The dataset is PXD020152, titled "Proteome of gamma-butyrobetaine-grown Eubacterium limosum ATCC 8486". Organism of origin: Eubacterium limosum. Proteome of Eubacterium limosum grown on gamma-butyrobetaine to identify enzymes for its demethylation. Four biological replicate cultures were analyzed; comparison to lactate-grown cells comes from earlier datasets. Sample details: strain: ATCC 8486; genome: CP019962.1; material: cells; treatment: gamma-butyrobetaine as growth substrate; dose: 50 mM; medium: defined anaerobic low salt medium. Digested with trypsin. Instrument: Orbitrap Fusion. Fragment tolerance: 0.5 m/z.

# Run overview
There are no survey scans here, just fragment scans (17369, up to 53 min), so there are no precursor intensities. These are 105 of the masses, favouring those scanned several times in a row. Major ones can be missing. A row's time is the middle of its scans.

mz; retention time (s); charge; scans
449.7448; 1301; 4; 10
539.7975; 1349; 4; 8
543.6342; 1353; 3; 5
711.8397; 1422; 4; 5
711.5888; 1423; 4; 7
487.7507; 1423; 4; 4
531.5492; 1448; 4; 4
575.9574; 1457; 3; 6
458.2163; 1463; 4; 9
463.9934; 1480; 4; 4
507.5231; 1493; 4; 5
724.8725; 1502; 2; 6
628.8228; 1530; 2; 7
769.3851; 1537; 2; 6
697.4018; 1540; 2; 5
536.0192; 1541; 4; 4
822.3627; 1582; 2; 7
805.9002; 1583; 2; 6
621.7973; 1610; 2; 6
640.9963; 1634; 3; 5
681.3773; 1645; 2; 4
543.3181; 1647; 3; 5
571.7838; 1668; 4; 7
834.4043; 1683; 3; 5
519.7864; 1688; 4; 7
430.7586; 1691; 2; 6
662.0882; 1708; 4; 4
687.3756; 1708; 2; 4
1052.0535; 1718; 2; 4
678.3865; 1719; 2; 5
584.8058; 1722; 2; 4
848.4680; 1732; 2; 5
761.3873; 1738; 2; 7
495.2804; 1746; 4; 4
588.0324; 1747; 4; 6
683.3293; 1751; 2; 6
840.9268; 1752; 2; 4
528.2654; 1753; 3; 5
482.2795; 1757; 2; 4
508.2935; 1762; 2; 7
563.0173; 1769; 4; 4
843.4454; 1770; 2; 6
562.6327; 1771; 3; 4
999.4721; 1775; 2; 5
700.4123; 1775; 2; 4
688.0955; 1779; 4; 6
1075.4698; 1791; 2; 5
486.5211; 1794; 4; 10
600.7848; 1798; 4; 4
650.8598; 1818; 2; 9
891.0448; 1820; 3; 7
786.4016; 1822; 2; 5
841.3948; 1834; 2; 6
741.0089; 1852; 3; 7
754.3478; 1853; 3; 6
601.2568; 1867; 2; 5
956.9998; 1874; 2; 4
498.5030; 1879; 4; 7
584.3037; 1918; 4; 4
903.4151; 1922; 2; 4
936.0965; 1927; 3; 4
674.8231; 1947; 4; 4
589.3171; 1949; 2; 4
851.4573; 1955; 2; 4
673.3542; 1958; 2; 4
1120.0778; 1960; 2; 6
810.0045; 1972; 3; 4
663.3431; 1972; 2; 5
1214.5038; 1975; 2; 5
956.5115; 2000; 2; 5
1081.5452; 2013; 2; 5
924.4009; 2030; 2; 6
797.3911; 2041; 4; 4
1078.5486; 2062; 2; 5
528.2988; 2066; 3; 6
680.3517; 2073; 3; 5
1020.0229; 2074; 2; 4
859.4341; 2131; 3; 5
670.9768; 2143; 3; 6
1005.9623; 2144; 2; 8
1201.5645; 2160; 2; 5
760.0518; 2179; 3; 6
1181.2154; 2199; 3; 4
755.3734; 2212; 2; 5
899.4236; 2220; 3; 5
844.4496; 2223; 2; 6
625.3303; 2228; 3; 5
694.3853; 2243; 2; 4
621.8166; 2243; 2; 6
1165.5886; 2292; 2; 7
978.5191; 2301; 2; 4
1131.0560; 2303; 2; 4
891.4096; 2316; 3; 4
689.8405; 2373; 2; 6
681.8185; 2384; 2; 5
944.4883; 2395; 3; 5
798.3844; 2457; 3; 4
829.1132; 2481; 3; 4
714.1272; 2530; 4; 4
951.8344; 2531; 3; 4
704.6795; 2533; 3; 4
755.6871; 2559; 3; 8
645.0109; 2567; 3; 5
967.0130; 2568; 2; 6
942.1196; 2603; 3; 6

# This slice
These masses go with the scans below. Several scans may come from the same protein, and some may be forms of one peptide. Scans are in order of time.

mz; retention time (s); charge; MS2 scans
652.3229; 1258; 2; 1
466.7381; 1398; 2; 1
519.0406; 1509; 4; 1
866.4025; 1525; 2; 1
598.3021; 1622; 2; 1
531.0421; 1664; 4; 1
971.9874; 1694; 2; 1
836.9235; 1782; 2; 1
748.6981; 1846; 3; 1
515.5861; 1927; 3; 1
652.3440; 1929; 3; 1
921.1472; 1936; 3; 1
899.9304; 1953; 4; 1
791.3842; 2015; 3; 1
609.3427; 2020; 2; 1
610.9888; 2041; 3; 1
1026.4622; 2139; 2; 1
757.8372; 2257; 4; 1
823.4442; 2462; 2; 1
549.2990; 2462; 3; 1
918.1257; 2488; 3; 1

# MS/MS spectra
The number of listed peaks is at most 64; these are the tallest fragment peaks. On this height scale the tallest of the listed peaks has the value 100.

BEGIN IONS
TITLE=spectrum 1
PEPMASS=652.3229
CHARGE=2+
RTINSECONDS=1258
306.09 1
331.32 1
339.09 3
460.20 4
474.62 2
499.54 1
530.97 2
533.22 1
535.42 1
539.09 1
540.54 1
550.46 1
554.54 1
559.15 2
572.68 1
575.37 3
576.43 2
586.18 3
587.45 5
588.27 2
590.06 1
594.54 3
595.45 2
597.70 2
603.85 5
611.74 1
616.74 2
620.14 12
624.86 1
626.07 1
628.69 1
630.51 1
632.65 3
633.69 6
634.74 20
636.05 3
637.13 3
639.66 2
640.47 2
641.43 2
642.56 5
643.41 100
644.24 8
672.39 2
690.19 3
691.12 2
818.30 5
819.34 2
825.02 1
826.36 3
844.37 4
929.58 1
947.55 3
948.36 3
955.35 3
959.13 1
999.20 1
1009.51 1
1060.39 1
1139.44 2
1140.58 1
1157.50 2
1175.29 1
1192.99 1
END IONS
Peak labels: 643.41 (parent-H2O++), 818.30 (y7), 844.37 (b7), 460.20 (y4), 339.09 (b3-H2O), 690.19 (y6), 826.36 (b7-H2O), 947.55 (y8), 575.37 (y5), 955.35 (b8-H2O), 819.34 (y7 iso1), 530.97 (y9++), 672.39 (y6-H2O)
Best match: ENLEKDDELAK (prob. 0.99)
Protein: DNA-directed RNA polymerase subunit beta' (rpoC, A0ABT5US91)

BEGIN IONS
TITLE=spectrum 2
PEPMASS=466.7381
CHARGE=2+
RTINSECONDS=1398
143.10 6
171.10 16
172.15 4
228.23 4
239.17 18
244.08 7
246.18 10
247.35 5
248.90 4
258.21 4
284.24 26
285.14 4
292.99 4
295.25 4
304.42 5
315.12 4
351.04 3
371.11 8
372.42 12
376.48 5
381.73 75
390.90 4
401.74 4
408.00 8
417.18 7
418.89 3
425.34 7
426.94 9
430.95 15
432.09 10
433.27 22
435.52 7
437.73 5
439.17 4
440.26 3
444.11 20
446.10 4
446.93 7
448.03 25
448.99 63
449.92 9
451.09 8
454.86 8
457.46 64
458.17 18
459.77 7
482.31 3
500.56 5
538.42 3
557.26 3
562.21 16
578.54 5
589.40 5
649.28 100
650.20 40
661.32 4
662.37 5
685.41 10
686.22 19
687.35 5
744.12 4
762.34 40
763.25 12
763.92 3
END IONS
Peak labels: 649.28 (y5), 381.73 (y6++), 457.46 (parent-H2O++), 762.34 (y6), 650.20 (y5 iso1), 284.24 (b3), 433.27 (y3), 562.21 (y4), 171.10 (b2), 763.25 (y6 iso1), 371.11 (b4), 143.10 (a2), 482.31 (b5-H2O)
Best match: GLISEEER (prob. 0.99)
Protein: DNA-directed RNA polymerase subunit beta' (rpoC, A0ABT5US91)

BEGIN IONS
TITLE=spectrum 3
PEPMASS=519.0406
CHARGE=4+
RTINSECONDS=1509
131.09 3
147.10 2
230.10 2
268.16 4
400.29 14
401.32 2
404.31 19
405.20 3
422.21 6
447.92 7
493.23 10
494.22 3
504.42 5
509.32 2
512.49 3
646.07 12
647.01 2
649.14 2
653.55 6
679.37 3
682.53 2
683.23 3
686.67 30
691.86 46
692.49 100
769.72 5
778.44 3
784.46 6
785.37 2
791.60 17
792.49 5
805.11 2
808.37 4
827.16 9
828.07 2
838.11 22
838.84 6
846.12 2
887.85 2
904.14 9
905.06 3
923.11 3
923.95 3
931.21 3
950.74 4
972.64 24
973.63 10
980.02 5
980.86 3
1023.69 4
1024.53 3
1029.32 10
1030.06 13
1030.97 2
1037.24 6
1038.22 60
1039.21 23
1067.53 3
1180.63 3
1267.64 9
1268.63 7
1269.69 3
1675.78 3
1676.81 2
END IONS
Peak labels: nothing assigned
Best match: unidentified

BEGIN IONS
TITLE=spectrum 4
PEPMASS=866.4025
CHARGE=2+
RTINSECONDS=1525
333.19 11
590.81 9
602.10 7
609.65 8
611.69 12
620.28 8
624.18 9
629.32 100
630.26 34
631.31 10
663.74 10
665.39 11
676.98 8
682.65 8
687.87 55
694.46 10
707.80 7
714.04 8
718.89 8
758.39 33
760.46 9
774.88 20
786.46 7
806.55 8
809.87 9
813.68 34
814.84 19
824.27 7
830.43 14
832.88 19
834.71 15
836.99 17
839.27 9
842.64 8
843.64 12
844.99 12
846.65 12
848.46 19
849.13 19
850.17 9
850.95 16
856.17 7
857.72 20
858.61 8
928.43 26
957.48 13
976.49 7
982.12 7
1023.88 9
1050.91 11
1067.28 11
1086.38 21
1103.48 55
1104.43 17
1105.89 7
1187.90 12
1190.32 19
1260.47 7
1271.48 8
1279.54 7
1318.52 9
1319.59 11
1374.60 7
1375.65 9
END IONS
Peak labels: 629.32 (y6), 1103.48 (b10), 687.87 (y13++), 630.26 (y6 iso1), 758.39 (y7), 928.43 (y9), 1086.38 (b10-NH3), 857.72 (parent-H2O++), 1104.43 (b10 iso1), 957.48 (b9-NH3), 333.19 (y3), 809.87 (y15++), 1271.48 (b12), 786.46 (b7-H2O), 1374.60 (y13)
Best match: NNEALDM[Oxidation]GLEPAQASR (prob. 0.99)
Protein: DNA-directed RNA polymerase subunit beta' (rpoC, A0ABT5US91)

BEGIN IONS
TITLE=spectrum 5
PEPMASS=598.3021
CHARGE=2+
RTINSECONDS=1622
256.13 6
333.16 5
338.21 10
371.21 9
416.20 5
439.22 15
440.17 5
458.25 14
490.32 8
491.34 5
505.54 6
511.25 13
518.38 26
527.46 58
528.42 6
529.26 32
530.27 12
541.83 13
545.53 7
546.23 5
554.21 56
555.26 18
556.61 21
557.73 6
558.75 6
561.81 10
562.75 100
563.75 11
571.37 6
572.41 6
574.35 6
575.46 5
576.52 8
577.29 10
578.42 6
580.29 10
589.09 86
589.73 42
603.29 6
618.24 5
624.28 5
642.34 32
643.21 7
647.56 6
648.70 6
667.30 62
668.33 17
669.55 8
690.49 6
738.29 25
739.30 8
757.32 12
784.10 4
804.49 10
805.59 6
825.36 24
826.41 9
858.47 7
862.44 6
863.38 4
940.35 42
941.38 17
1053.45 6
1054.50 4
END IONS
Peak labels: 562.75 (y10++), 589.09 (parent-H2O++), 667.30 (y5), 527.46 (y9++), 554.21 (y4), 940.35 (y8), 642.34 (b7), 529.26 (b6), 518.38 (y9-H2O++), 738.29 (y6), 825.36 (y7), 555.26 (y4 iso1), 668.33 (y5 iso1), 941.38 (y8 iso1), 439.22 (y3), 458.25 (b5), 511.25 (b6-H2O), 757.32 (b8), 530.27 (b6 iso1), 338.21 (y2), 826.41 (y7 iso1), 371.21 (b4), 643.21 (b7 iso1), 858.47 (b9), 256.13 (b3), 1053.45 (y9), 624.28 (b7-H2O), 1054.50 (y9 iso1)
Best match: AAIDSAIDTYR (prob. 0.99)
Protein: Glutamyl-tRNA(Gln) amidotransferase subunit A (gatA, A0AAC9QVC8)

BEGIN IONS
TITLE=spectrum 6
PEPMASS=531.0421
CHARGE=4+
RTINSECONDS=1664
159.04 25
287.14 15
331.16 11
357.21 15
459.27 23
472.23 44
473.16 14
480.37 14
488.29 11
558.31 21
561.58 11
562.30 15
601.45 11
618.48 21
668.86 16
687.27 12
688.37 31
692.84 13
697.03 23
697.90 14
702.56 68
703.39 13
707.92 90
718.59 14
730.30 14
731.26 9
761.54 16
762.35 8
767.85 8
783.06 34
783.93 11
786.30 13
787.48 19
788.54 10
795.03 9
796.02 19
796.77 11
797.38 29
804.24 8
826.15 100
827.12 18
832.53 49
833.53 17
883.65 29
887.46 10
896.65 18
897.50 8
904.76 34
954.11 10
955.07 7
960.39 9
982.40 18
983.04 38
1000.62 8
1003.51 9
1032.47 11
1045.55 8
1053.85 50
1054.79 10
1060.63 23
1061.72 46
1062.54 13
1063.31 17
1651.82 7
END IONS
Peak labels: nothing assigned
Best match: not identified

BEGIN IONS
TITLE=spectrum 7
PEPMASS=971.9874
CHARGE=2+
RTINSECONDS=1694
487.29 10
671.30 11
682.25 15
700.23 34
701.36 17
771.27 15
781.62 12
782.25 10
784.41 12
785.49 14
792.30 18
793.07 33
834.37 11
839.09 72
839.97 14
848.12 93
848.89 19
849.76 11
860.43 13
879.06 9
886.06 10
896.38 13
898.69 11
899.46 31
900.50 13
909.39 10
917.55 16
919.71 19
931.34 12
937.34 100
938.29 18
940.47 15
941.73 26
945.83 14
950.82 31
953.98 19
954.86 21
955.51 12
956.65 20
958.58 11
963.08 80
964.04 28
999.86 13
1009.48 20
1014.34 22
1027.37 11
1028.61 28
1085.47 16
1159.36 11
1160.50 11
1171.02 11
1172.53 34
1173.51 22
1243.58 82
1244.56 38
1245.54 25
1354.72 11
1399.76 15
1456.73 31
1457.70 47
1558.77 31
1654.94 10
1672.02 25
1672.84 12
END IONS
Peak labels: 848.12 (y17++), 1243.58 (y12), 963.08 (parent-H2O++), 1244.56 (y12 iso1), 700.23 (b7), 1172.53 (y11), 1456.73 (y15), 1558.77 (b16), 899.46 (y8), 1173.51 (y11 iso1), 1014.34 (y9), 701.36 (b7 iso1), 1085.47 (y10), 1399.76 (y14), 771.27 (b8), 682.25 (b7-H2O), 900.50 (y8 iso1), 784.41 (y7), 671.30 (y6), 1159.36 (b12), 487.29 (b4)
Best match: TFHTGGVASADDITQGLPR (prob. 0.99)
Protein: DNA-directed RNA polymerase subunit beta' (rpoC, A0ABT5US91)

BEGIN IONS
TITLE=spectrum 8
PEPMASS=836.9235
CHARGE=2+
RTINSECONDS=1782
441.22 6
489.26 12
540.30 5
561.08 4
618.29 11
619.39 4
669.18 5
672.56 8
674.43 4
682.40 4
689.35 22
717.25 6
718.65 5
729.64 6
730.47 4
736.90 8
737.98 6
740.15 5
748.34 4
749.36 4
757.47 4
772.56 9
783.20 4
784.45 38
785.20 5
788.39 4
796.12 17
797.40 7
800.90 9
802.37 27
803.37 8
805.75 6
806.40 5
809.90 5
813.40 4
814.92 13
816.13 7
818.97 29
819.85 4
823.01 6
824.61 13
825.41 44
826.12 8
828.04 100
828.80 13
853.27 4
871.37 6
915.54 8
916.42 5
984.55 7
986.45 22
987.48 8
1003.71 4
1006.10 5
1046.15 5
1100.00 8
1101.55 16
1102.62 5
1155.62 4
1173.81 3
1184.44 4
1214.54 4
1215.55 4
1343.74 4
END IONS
Peak labels: 828.04 (parent-H2O++), 784.45 (y7-H2O), 802.37 (y7), 986.45 (y9), 689.35 (y6), 1101.55 (y10), 489.26 (y4), 618.29 (y5), 772.56 (y14++), 736.90 (y13++), 803.37 (y7 iso1), 672.56 (y12++), 915.54 (y8), 987.48 (y9 iso1), 984.55 (b9), 871.37 (b8), 441.22 (b4-H2O), 916.42 (y8 iso1), 1102.62 (y10 iso1), 669.18 (b6-H2O), 619.39 (y5 iso1), 853.27 (b8-H2O), 1343.74 (y12)
Best match: EAEELDALIAEEGRK (prob. 0.99)
Protein: Glutamyl-tRNA(Gln) amidotransferase subunit A (gatA, A0AAC9QVC8)

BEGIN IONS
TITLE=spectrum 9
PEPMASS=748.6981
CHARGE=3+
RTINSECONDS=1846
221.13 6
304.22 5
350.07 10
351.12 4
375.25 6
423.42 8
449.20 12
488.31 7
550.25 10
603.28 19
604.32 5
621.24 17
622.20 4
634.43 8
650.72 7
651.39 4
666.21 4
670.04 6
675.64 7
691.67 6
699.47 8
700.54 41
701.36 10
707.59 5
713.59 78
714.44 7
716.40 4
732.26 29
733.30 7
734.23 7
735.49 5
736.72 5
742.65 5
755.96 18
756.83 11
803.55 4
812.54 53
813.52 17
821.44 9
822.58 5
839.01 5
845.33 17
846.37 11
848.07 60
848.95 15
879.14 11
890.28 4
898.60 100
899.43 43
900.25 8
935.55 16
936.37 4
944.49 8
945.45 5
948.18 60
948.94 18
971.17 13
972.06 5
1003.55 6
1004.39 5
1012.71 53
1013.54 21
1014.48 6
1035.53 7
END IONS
Peak labels: 898.60 (y16++), 948.18 (y17++), 848.07 (y15++), 1012.71 (y18++), 812.54 (y14++), 700.54 (b13++), 732.26 (y6), 603.28 (y5), 755.96 (y13++), 845.33 (y7), 621.24 (b6), 935.55 (b17++), 971.17 (b18++), 449.20 (b4), 879.14 (b16++), 846.37 (y7 iso1), 350.07 (b3), 550.25 (b5), 821.44 (b15++), 944.49 (y8), 634.43 (y11++), 734.23 (b7), 650.72 (b12++), 733.30 (y6 iso1), 1035.53 (b19++), 488.31 (y4), 221.13 (b2), 375.25 (y3), 945.45 (y8 iso1), 604.32 (y5 iso1), 304.22 (y2), 622.20 (b6 iso1), 716.40 (b7-H2O)
Best match: GYEVTAINEHGEVIEDLAER (prob. 0.99)
Protein: DNA-directed RNA polymerase subunit beta' (rpoC, A0ABT5US91)

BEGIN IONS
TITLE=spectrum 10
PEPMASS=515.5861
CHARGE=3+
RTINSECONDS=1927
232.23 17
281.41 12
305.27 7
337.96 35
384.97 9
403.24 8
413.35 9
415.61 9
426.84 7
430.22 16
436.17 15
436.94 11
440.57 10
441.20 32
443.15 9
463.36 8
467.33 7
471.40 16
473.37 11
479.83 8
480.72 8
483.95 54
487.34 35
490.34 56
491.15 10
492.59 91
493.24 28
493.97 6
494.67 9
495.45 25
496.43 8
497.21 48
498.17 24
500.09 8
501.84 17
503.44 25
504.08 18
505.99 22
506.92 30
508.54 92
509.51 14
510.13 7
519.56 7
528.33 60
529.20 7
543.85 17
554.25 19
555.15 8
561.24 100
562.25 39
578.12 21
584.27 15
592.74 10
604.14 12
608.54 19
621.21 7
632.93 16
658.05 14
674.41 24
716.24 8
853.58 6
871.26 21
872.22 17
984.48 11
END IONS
Compared with scan 8, this peptide measures about 128.10 Da lighter. Shared peaks include scan 8's b8 and b9. Shifted by that mass, divided by the ion's charge: scan 8's y5 to 490.34 (y4 here), y6 to 561.24 (y5 here), y7 to 674.41 (y6 here), y12++ to 608.54 (y11++ here).
Peak labels: 561.24 (y5), 492.59 (b9++), 528.33 (b10++), 490.34 (y4), 483.95 (b9-H2O++), 562.25 (y5 iso1), 337.96 (y6++), 487.34 (y9++), 441.20 (b4-H2O), 674.41 (y6), 871.26 (b8), 554.25 (b5-H2O), 608.54 (y11++), 543.85 (y10++), 232.23 (y2), 430.22 (y8++), 436.17 (b8++), 281.41 (y5++), 984.48 (b9), 491.15 (y4 iso1), 592.74 (b11++), 555.15 (b5-H2O iso1), 519.56 (b10-H2O++), 853.58 (b8-H2O)
Best match: EAEELDALIAEEGR (prob. 0.99)
Protein: Glutamyl-tRNA(Gln) amidotransferase subunit A (gatA, A0AAC9QVC8)

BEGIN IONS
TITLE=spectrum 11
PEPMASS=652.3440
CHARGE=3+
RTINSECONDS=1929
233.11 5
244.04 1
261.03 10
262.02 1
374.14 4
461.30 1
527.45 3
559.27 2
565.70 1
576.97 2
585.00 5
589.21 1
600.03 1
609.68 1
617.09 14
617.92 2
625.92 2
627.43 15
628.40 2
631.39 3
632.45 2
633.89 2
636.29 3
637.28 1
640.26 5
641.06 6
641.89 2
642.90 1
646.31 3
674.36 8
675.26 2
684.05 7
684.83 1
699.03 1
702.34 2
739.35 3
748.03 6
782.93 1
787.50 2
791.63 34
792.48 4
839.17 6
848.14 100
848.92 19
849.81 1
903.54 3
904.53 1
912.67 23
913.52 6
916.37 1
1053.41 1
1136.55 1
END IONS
Peak labels: 848.14 (y15++), 791.63 (y14++), 912.67 (y16++), 627.43 (y11++), 261.03 (b2), 674.36 (y6), 684.05 (y12++), 748.03 (y13++), 233.11 (a2), 585.00 (b10++), 374.14 (b3), 903.54 (y16-H2O++), 527.45 (y9++), 787.50 (y7), 675.26 (y6 iso1), 576.97 (y10++)
Best match: MELSQLTVHEIN[Deamidated]GLIEK (prob. 0.98)
Protein: Glutamyl-tRNA(Gln) amidotransferase subunit A (gatA, A0AAC9QVC8)

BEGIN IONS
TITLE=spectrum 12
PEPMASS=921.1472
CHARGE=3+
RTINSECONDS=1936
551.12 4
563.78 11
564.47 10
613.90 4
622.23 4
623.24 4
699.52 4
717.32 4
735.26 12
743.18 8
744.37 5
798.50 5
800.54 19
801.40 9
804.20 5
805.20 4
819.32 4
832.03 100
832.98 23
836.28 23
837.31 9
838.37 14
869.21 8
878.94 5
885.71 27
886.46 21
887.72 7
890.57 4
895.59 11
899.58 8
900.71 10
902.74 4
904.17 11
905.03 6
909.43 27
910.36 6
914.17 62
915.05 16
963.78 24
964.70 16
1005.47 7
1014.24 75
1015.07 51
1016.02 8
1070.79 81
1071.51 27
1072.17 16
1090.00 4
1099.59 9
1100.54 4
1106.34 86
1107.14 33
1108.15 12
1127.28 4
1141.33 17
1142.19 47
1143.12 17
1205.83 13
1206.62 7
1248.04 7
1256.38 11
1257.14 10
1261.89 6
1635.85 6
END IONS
Peak labels: 1106.34 (y21++), 1070.79 (y20++), 1014.24 (y19++), 914.17 (y17++), 885.71 (y16++), 963.78 (y18++), 836.28 (b8 or y15++), 886.46 (b18-H2O++), 800.54 (y14++), 1072.17 (b21-H2O++), 1205.83 (y23++), 735.26 (b7), 895.59 (b18++), 563.78 (y10++), 1256.38 (y24++), 743.18 (y13++), 1635.85 (b16), 804.20 (y23+++), 717.32 (b7-H2O), 551.12 (b5), 622.23 (b6), 819.32 (b8-NH3)
Best match: YSTQAAITVGVADMQVPGNKEEILAR (prob. 0.99)
Protein: DNA-directed RNA polymerase subunit beta' (rpoC, A0ABT5US91)

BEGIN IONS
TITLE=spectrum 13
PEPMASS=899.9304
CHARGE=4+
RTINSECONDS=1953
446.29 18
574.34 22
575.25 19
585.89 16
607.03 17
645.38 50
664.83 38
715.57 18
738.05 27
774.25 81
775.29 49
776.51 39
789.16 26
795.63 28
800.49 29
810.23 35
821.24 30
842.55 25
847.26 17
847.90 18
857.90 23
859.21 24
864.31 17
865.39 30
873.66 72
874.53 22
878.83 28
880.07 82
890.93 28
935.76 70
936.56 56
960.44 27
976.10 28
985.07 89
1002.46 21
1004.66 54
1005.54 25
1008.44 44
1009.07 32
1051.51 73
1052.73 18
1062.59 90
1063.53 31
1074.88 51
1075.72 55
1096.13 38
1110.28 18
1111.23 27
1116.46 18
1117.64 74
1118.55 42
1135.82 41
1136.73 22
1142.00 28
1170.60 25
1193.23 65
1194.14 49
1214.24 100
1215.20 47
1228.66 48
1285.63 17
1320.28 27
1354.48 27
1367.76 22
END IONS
Peak labels: 1214.24 (b22++), 985.07 (b27+++), 880.07 (b24+++), 774.25 (y7), 1051.51 (b29+++), 873.66 (y8), 935.76 (y26+++), 1193.23 (y22++), 1004.66 (y19++), 645.38 (y6), 775.29 (y7 iso1), 1228.66 (y23++), 1135.82 (y21++), 1096.13 (b20++), 795.63 (b14++), 976.10 (y18++), 960.44 (y9), 738.05 (b13++), 789.16 (y15++), 1170.60 (y11), 874.53 (y8 iso1), 574.34 (y5), 446.29 (y4), 1116.46 (y31+++), 864.31 (b8), 1285.63 (y24++), 585.89 (y11++)
Best match: LHPLAC[Carbamidomethyl]TAYNADFDGDQMAVHVPLSVEAQAEAR (prob. 0.99)
Protein: DNA-directed RNA polymerase subunit beta' (rpoC, A0ABT5US91)

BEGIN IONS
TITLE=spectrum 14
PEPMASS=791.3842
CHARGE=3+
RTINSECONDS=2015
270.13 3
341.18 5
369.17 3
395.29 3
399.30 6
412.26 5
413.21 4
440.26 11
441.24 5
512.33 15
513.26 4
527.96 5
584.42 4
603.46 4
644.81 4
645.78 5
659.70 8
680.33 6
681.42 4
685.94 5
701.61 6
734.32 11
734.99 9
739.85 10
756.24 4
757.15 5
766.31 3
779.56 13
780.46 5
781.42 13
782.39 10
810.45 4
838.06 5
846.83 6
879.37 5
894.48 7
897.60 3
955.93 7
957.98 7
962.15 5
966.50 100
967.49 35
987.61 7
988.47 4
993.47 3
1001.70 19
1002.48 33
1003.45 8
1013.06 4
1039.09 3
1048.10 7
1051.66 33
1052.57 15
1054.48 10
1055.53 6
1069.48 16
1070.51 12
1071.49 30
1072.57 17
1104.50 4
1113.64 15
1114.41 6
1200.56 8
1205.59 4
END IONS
Peak labels: 1113.64 (b20++), 781.42 (y7), 739.85 (b13++), 1054.48 (y9), 987.61 (y17++), 894.48 (y8), 1048.10 (b19++), 680.33 (y6), 1055.53 (y9 iso1), 399.30 (b4), 962.15 (b17++), 603.46 (b11++), 584.42 (y10++), 1205.59 (b11), 681.42 (y6 iso1), 897.60 (b16++)
Best match: IDAVEDKVDGYLC[Carbamidomethyl]LTTETAMK (prob. 0.99)
Protein: Glutamyl-tRNA(Gln) amidotransferase subunit A (gatA, A0AAC9QVC8)

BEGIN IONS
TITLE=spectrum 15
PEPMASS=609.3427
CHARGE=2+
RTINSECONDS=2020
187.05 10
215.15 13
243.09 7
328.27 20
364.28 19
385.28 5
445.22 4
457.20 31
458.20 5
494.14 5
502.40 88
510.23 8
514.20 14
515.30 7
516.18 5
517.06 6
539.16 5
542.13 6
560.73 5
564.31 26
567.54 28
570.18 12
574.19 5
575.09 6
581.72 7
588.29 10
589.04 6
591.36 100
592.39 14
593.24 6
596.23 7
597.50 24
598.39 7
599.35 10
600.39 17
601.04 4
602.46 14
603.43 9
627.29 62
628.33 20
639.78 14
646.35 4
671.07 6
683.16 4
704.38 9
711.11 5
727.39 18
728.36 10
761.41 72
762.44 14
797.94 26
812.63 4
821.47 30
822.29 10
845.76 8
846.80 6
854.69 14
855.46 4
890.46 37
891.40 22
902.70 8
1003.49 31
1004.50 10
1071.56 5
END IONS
Peak labels: 591.36 (y5), 502.40 (y9++), 761.41 (y7), 627.29 (b6), 890.46 (y8), 1003.49 (y9), 457.20 (b4), 891.40 (y8 iso1), 328.27 (b3), 628.33 (b6 iso1), 600.39 (parent-H2O++), 514.20 (b5), 762.44 (y7 iso1), 592.39 (y5 iso1), 215.15 (b2), 1004.50 (y9 iso1), 599.35 (a6), 187.05 (a2), 704.38 (y6), 243.09 (y2-NH3), 494.14 (y4), 1071.56 (b10), 458.20 (b4 iso1)
Best match: DVLEGIPYALK (prob. 0.99)
Protein: Glutamyl-tRNA(Gln) amidotransferase subunit A (gatA, A0AAC9QVC8)

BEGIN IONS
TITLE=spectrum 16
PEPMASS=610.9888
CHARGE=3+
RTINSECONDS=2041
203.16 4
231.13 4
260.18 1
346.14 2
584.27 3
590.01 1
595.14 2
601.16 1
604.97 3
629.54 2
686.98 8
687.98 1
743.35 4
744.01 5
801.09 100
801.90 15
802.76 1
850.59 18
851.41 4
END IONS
Peak labels: 801.09 (y14++), 850.59 (y15++), 686.98 (y12++), 203.16 (a2), 743.35 (y13++), 231.13 (b2), 604.97 (parent-H2O+++), 584.27 (b11-H2O++), 346.14 (b3), 260.18 (y2)
Best match: MVDLDQEAAVLKEELK (prob. 0.90)
Protein: DNA-directed RNA polymerase subunit beta' (rpoC, A0ABT5US91)

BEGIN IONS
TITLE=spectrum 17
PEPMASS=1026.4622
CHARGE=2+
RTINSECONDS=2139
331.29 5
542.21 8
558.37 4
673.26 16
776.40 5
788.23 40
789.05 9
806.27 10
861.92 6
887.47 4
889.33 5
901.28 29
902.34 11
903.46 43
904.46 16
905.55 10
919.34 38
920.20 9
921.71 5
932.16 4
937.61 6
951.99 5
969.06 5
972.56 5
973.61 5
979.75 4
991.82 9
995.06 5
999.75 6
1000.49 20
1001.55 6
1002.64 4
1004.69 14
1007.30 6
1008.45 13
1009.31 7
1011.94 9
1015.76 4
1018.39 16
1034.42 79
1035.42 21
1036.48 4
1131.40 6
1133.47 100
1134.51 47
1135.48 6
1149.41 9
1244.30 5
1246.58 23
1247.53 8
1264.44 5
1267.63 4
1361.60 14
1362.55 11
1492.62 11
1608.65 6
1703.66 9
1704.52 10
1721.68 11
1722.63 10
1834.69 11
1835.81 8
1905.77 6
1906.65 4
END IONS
Peak labels: 1133.47 (y10), 1034.42 (y9), 1134.51 (y10 iso1), 903.46 (y8), 788.23 (b7-H2O or y7), 919.34 (b8), 901.28 (b8-H2O), 1246.58 (y11), 1035.42 (y9 iso1), 1000.49 (b9-H2O), 673.26 (y6 or b6-H2O), 904.46 (y8 iso1), 1018.39 (b9), 1361.60 (y12), 1721.68 (b15), 902.34 (b8-H2O iso1), 1362.55 (y12 iso1), 1492.62 (y13), 1834.69 (b16), 806.27 (b7), 1704.52 (b15-H2O iso1), 1149.41 (b10), 1703.66 (b15-H2O), 920.20 (b8 iso1), 1247.53 (y11 iso1), 1835.81 (b16 iso1), 542.21 (b5-H2O), 1608.65 (b14), 1131.40 (b10-H2O), 1001.55 (b9-H2O iso1), 861.92 (y15++), 1264.44 (b11), 331.29 (y3), 558.37 (y5)
Best match: ELSDDMDIVMDDDNILAK (prob. 0.99)
Protein: DNA-directed RNA polymerase subunit beta' (rpoC, A0ABT5US91)

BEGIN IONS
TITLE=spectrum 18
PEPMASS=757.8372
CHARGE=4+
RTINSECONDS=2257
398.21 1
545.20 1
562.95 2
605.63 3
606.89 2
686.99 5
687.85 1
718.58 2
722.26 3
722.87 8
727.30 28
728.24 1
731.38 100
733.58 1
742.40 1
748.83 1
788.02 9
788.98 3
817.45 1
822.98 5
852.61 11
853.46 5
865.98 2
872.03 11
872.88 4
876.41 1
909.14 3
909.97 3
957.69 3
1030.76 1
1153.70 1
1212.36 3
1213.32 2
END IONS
Peak labels: 731.38 (y18+++), 727.30 (b13++), 872.03 (y21+++), 852.61 (y14++), 788.02 (y13++), 722.87 (b7), 722.26 (y12++), 1212.36 (b11), 718.58 (b13-H2O++), 562.95 (b6), 1213.32 (b11 iso1)
Best match: GTGSIFC[Carbamidomethyl]DMNELEMAYFNHDVELHAK (prob. 0.90)
Protein: DNA-directed RNA polymerase subunit beta' (rpoC, A0ABT5US91)

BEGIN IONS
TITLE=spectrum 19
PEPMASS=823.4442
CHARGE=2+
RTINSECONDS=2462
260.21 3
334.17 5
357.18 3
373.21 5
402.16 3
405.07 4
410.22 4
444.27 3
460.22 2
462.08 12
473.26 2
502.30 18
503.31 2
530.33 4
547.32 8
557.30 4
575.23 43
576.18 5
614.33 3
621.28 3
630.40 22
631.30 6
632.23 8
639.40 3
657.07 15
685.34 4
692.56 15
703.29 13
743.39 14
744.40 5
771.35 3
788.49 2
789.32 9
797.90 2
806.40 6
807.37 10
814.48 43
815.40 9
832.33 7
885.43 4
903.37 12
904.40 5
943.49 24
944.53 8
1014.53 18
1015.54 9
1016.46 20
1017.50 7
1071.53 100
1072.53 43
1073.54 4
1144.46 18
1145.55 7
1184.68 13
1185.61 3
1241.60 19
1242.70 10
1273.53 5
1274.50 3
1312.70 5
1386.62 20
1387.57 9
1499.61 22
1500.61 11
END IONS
Peak labels: 1071.53 (y10), 575.23 (b6), 1072.53 (y10 iso1), 943.49 (y8), 1499.61 (b15), 630.40 (y5), 1016.46 (b11), 1386.62 (b14), 1241.60 (y12), 502.30 (y4), 1144.46 (b12), 1014.53 (y9), 692.56 (y14++), 657.07 (y13++), 743.39 (y6), 703.29 (b8), 1184.68 (y11), 462.08 (b5), 903.37 (b10), 1500.61 (b15 iso1), 1242.70 (y12 iso1), 1015.54 (y9 iso1), 1387.57 (b14 iso1), 944.53 (y8 iso1), 632.23 (b7), 547.32 (a6), 1145.55 (b12 iso1), 832.33 (b9), 1017.50 (b11 iso1), 631.30 (y5 iso1), 576.18 (b6 iso1), 373.21 (y3), 1273.53 (b13), 1312.70 (y13), 904.40 (b10 iso1), 744.40 (y6 iso1), 334.17 (b3), 557.30 (b6-H2O), 885.43 (b10-H2O), 685.34 (b8-H2O), 405.07 (b4), 614.33 (b7-H2O), 1185.61 (y11 iso1), 1274.50 (b13 iso1), 621.28 (y12++), 444.27 (b5-H2O), 260.21 (y2), 503.31 (y4 iso1)
Best match: DFAAGIGAEAIQELLK (prob. 0.99)
Protein: DNA-directed RNA polymerase subunit beta' (rpoC, A0ABT5US91)

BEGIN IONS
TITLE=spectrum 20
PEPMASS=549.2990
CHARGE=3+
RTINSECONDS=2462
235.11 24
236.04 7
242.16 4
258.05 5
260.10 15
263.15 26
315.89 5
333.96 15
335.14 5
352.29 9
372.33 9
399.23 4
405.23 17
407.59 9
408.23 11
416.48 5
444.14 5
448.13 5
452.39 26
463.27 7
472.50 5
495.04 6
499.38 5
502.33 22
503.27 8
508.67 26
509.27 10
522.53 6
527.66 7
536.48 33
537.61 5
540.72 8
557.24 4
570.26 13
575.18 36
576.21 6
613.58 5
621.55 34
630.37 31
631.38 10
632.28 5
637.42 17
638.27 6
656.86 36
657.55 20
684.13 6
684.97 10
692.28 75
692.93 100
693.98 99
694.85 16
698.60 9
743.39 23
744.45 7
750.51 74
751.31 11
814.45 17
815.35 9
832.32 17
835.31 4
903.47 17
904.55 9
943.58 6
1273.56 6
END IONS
The same neutral mass as scan 19, in a different charge state and at about the same time. The peaks in common include scan 19's y2, y4, y5, y6, y8, y12++, y13++ and y14++.
Peak labels: 692.28 (y14++), 750.51 (b15++), 656.86 (y13++), 575.18 (b6), 621.55 (y12++), 536.48 (y10++), 630.37 (y5), 452.39 (b10++), 263.15 (b2), 508.67 (b11++), 235.11 (a2), 743.39 (y6), 502.33 (y4), 814.45 (y7), 405.23 (b4), 832.32 (b9), 903.47 (b10), 637.42 (b13++), 333.96 (b3), 260.10 (y2), 684.97 (b14-H2O++), 631.38 (y5 iso1), 815.35 (y7 iso1), 407.59 (b9-H2O++ or y7++), 904.55 (b10 iso1), 372.33 (y6++), 352.29 (b8++), 503.27 (y4 iso1), 463.27 (y8-H2O++), 744.45 (y6 iso1), 943.58 (y8), 1273.56 (b13), 576.21 (b6 iso1), 632.28 (b7), 472.50 (y8++), 444.14 (b5-H2O), 557.24 (b6-H2O), 242.16 (y2-H2O)
Best match: DFAAGIGAEAIQELLK (prob. 0.99)
Protein: DNA-directed RNA polymerase subunit beta' (rpoC, A0ABT5US91)

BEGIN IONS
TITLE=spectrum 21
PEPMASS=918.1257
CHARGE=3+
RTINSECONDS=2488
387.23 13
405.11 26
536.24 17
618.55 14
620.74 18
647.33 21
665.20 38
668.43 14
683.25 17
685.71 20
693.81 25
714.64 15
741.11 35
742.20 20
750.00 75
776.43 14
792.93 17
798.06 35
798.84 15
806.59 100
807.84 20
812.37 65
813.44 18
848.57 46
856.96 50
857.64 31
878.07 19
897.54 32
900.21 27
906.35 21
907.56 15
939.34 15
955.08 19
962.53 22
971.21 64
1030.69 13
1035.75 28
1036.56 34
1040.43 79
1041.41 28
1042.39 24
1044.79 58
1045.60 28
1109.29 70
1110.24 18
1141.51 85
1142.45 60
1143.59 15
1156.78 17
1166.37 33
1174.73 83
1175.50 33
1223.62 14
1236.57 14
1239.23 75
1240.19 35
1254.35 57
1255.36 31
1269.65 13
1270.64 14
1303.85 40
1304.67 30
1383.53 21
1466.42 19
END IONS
Peak labels: 806.59 (b16++), 1141.51 (y9), 1174.73 (b22++), 1040.43 (y8), 750.00 (b15++), 1239.23 (b23++), 1109.29 (b21++), 812.37 (y6), 971.21 (b19++), 1142.45 (y9 iso1), 1044.79 (b20++), 856.96 (b17++), 1303.85 (b24++), 665.20 (y5), 1035.75 (b20-H2O++), 1041.41 (y8 iso1), 405.11 (y3), 647.33 (y5-H2O), 685.71 (b13++), 813.44 (y6 iso1), 536.24 (y4), 714.64 (b14++), 1236.57 (y10-H2O), 387.23 (y3-H2O), 1269.65 (b12)
Best match: VKIENAGDTDLITGALTDIFEMEEK (prob. 0.99)
Protein: DNA-directed RNA polymerase subunit beta' (rpoC, A0ABT5US91)

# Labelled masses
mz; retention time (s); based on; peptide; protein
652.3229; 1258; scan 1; ENLEKDDELAK; rpoC
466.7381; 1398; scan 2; GLISEEER; rpoC
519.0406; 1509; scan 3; unknown; -
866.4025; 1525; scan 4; NNEALDM[Oxidation]GLEPAQASR; rpoC
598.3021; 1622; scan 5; AAIDSAIDTYR; gatA
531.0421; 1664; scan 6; unknown; -
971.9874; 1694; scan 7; TFHTGGVASADDITQGLPR; rpoC
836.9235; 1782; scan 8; EAEELDALIAEEGRK; gatA
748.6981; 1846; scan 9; GYEVTAINEHGEVIEDLAER; rpoC
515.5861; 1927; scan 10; EAEELDALIAEEGR; gatA
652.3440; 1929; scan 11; MELSQLTVHEIN[Deamidated]GLIEK; gatA
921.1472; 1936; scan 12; YSTQAAITVGVADMQVPGNKEEILAR; rpoC
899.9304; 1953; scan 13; LHPLAC[Carbamidomethyl]TAYNADFDGDQMAVHVPLSVEAQAEAR; rpoC
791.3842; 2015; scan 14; IDAVEDKVDGYLC[Carbamidomethyl]LTTETAMK; gatA
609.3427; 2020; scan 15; DVLEGIPYALK; gatA
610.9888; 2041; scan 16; MVDLDQEAAVLKEELK; rpoC
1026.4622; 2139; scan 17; ELSDDMDIVMDDDNILAK; rpoC
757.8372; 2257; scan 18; GTGSIFC[Carbamidomethyl]DMNELEMAYFNHDVELHAK; rpoC
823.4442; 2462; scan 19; DFAAGIGAEAIQELLK; rpoC
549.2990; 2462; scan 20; DFAAGIGAEAIQELLK; rpoC
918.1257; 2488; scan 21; VKIENAGDTDLITGALTDIFEMEEK; rpoC

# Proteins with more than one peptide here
- Scans 1, 2, 4, 7, 9, 12, 13, 16, 17, 18, 19, 20 and 21: 12 peptides of DNA-directed RNA polymerase subunit beta' (rpoC, A0ABT5US91). These scans cover residues 166-197, 439-471, 512-537, 627-652, 667-674, 800-819, 915-933, 1054-1094, 1189-1206 and 1213-1223 of its 1250 residues.
- Scans 5, 8, 10, 11, 14 and 15: 6 peptides of Glutamyl-tRNA(Gln) amidotransferase subunit A (gatA, A0AAC9QVC8). These scans cover residues 1-17, 33-79 and 278-288 of its 487 residues.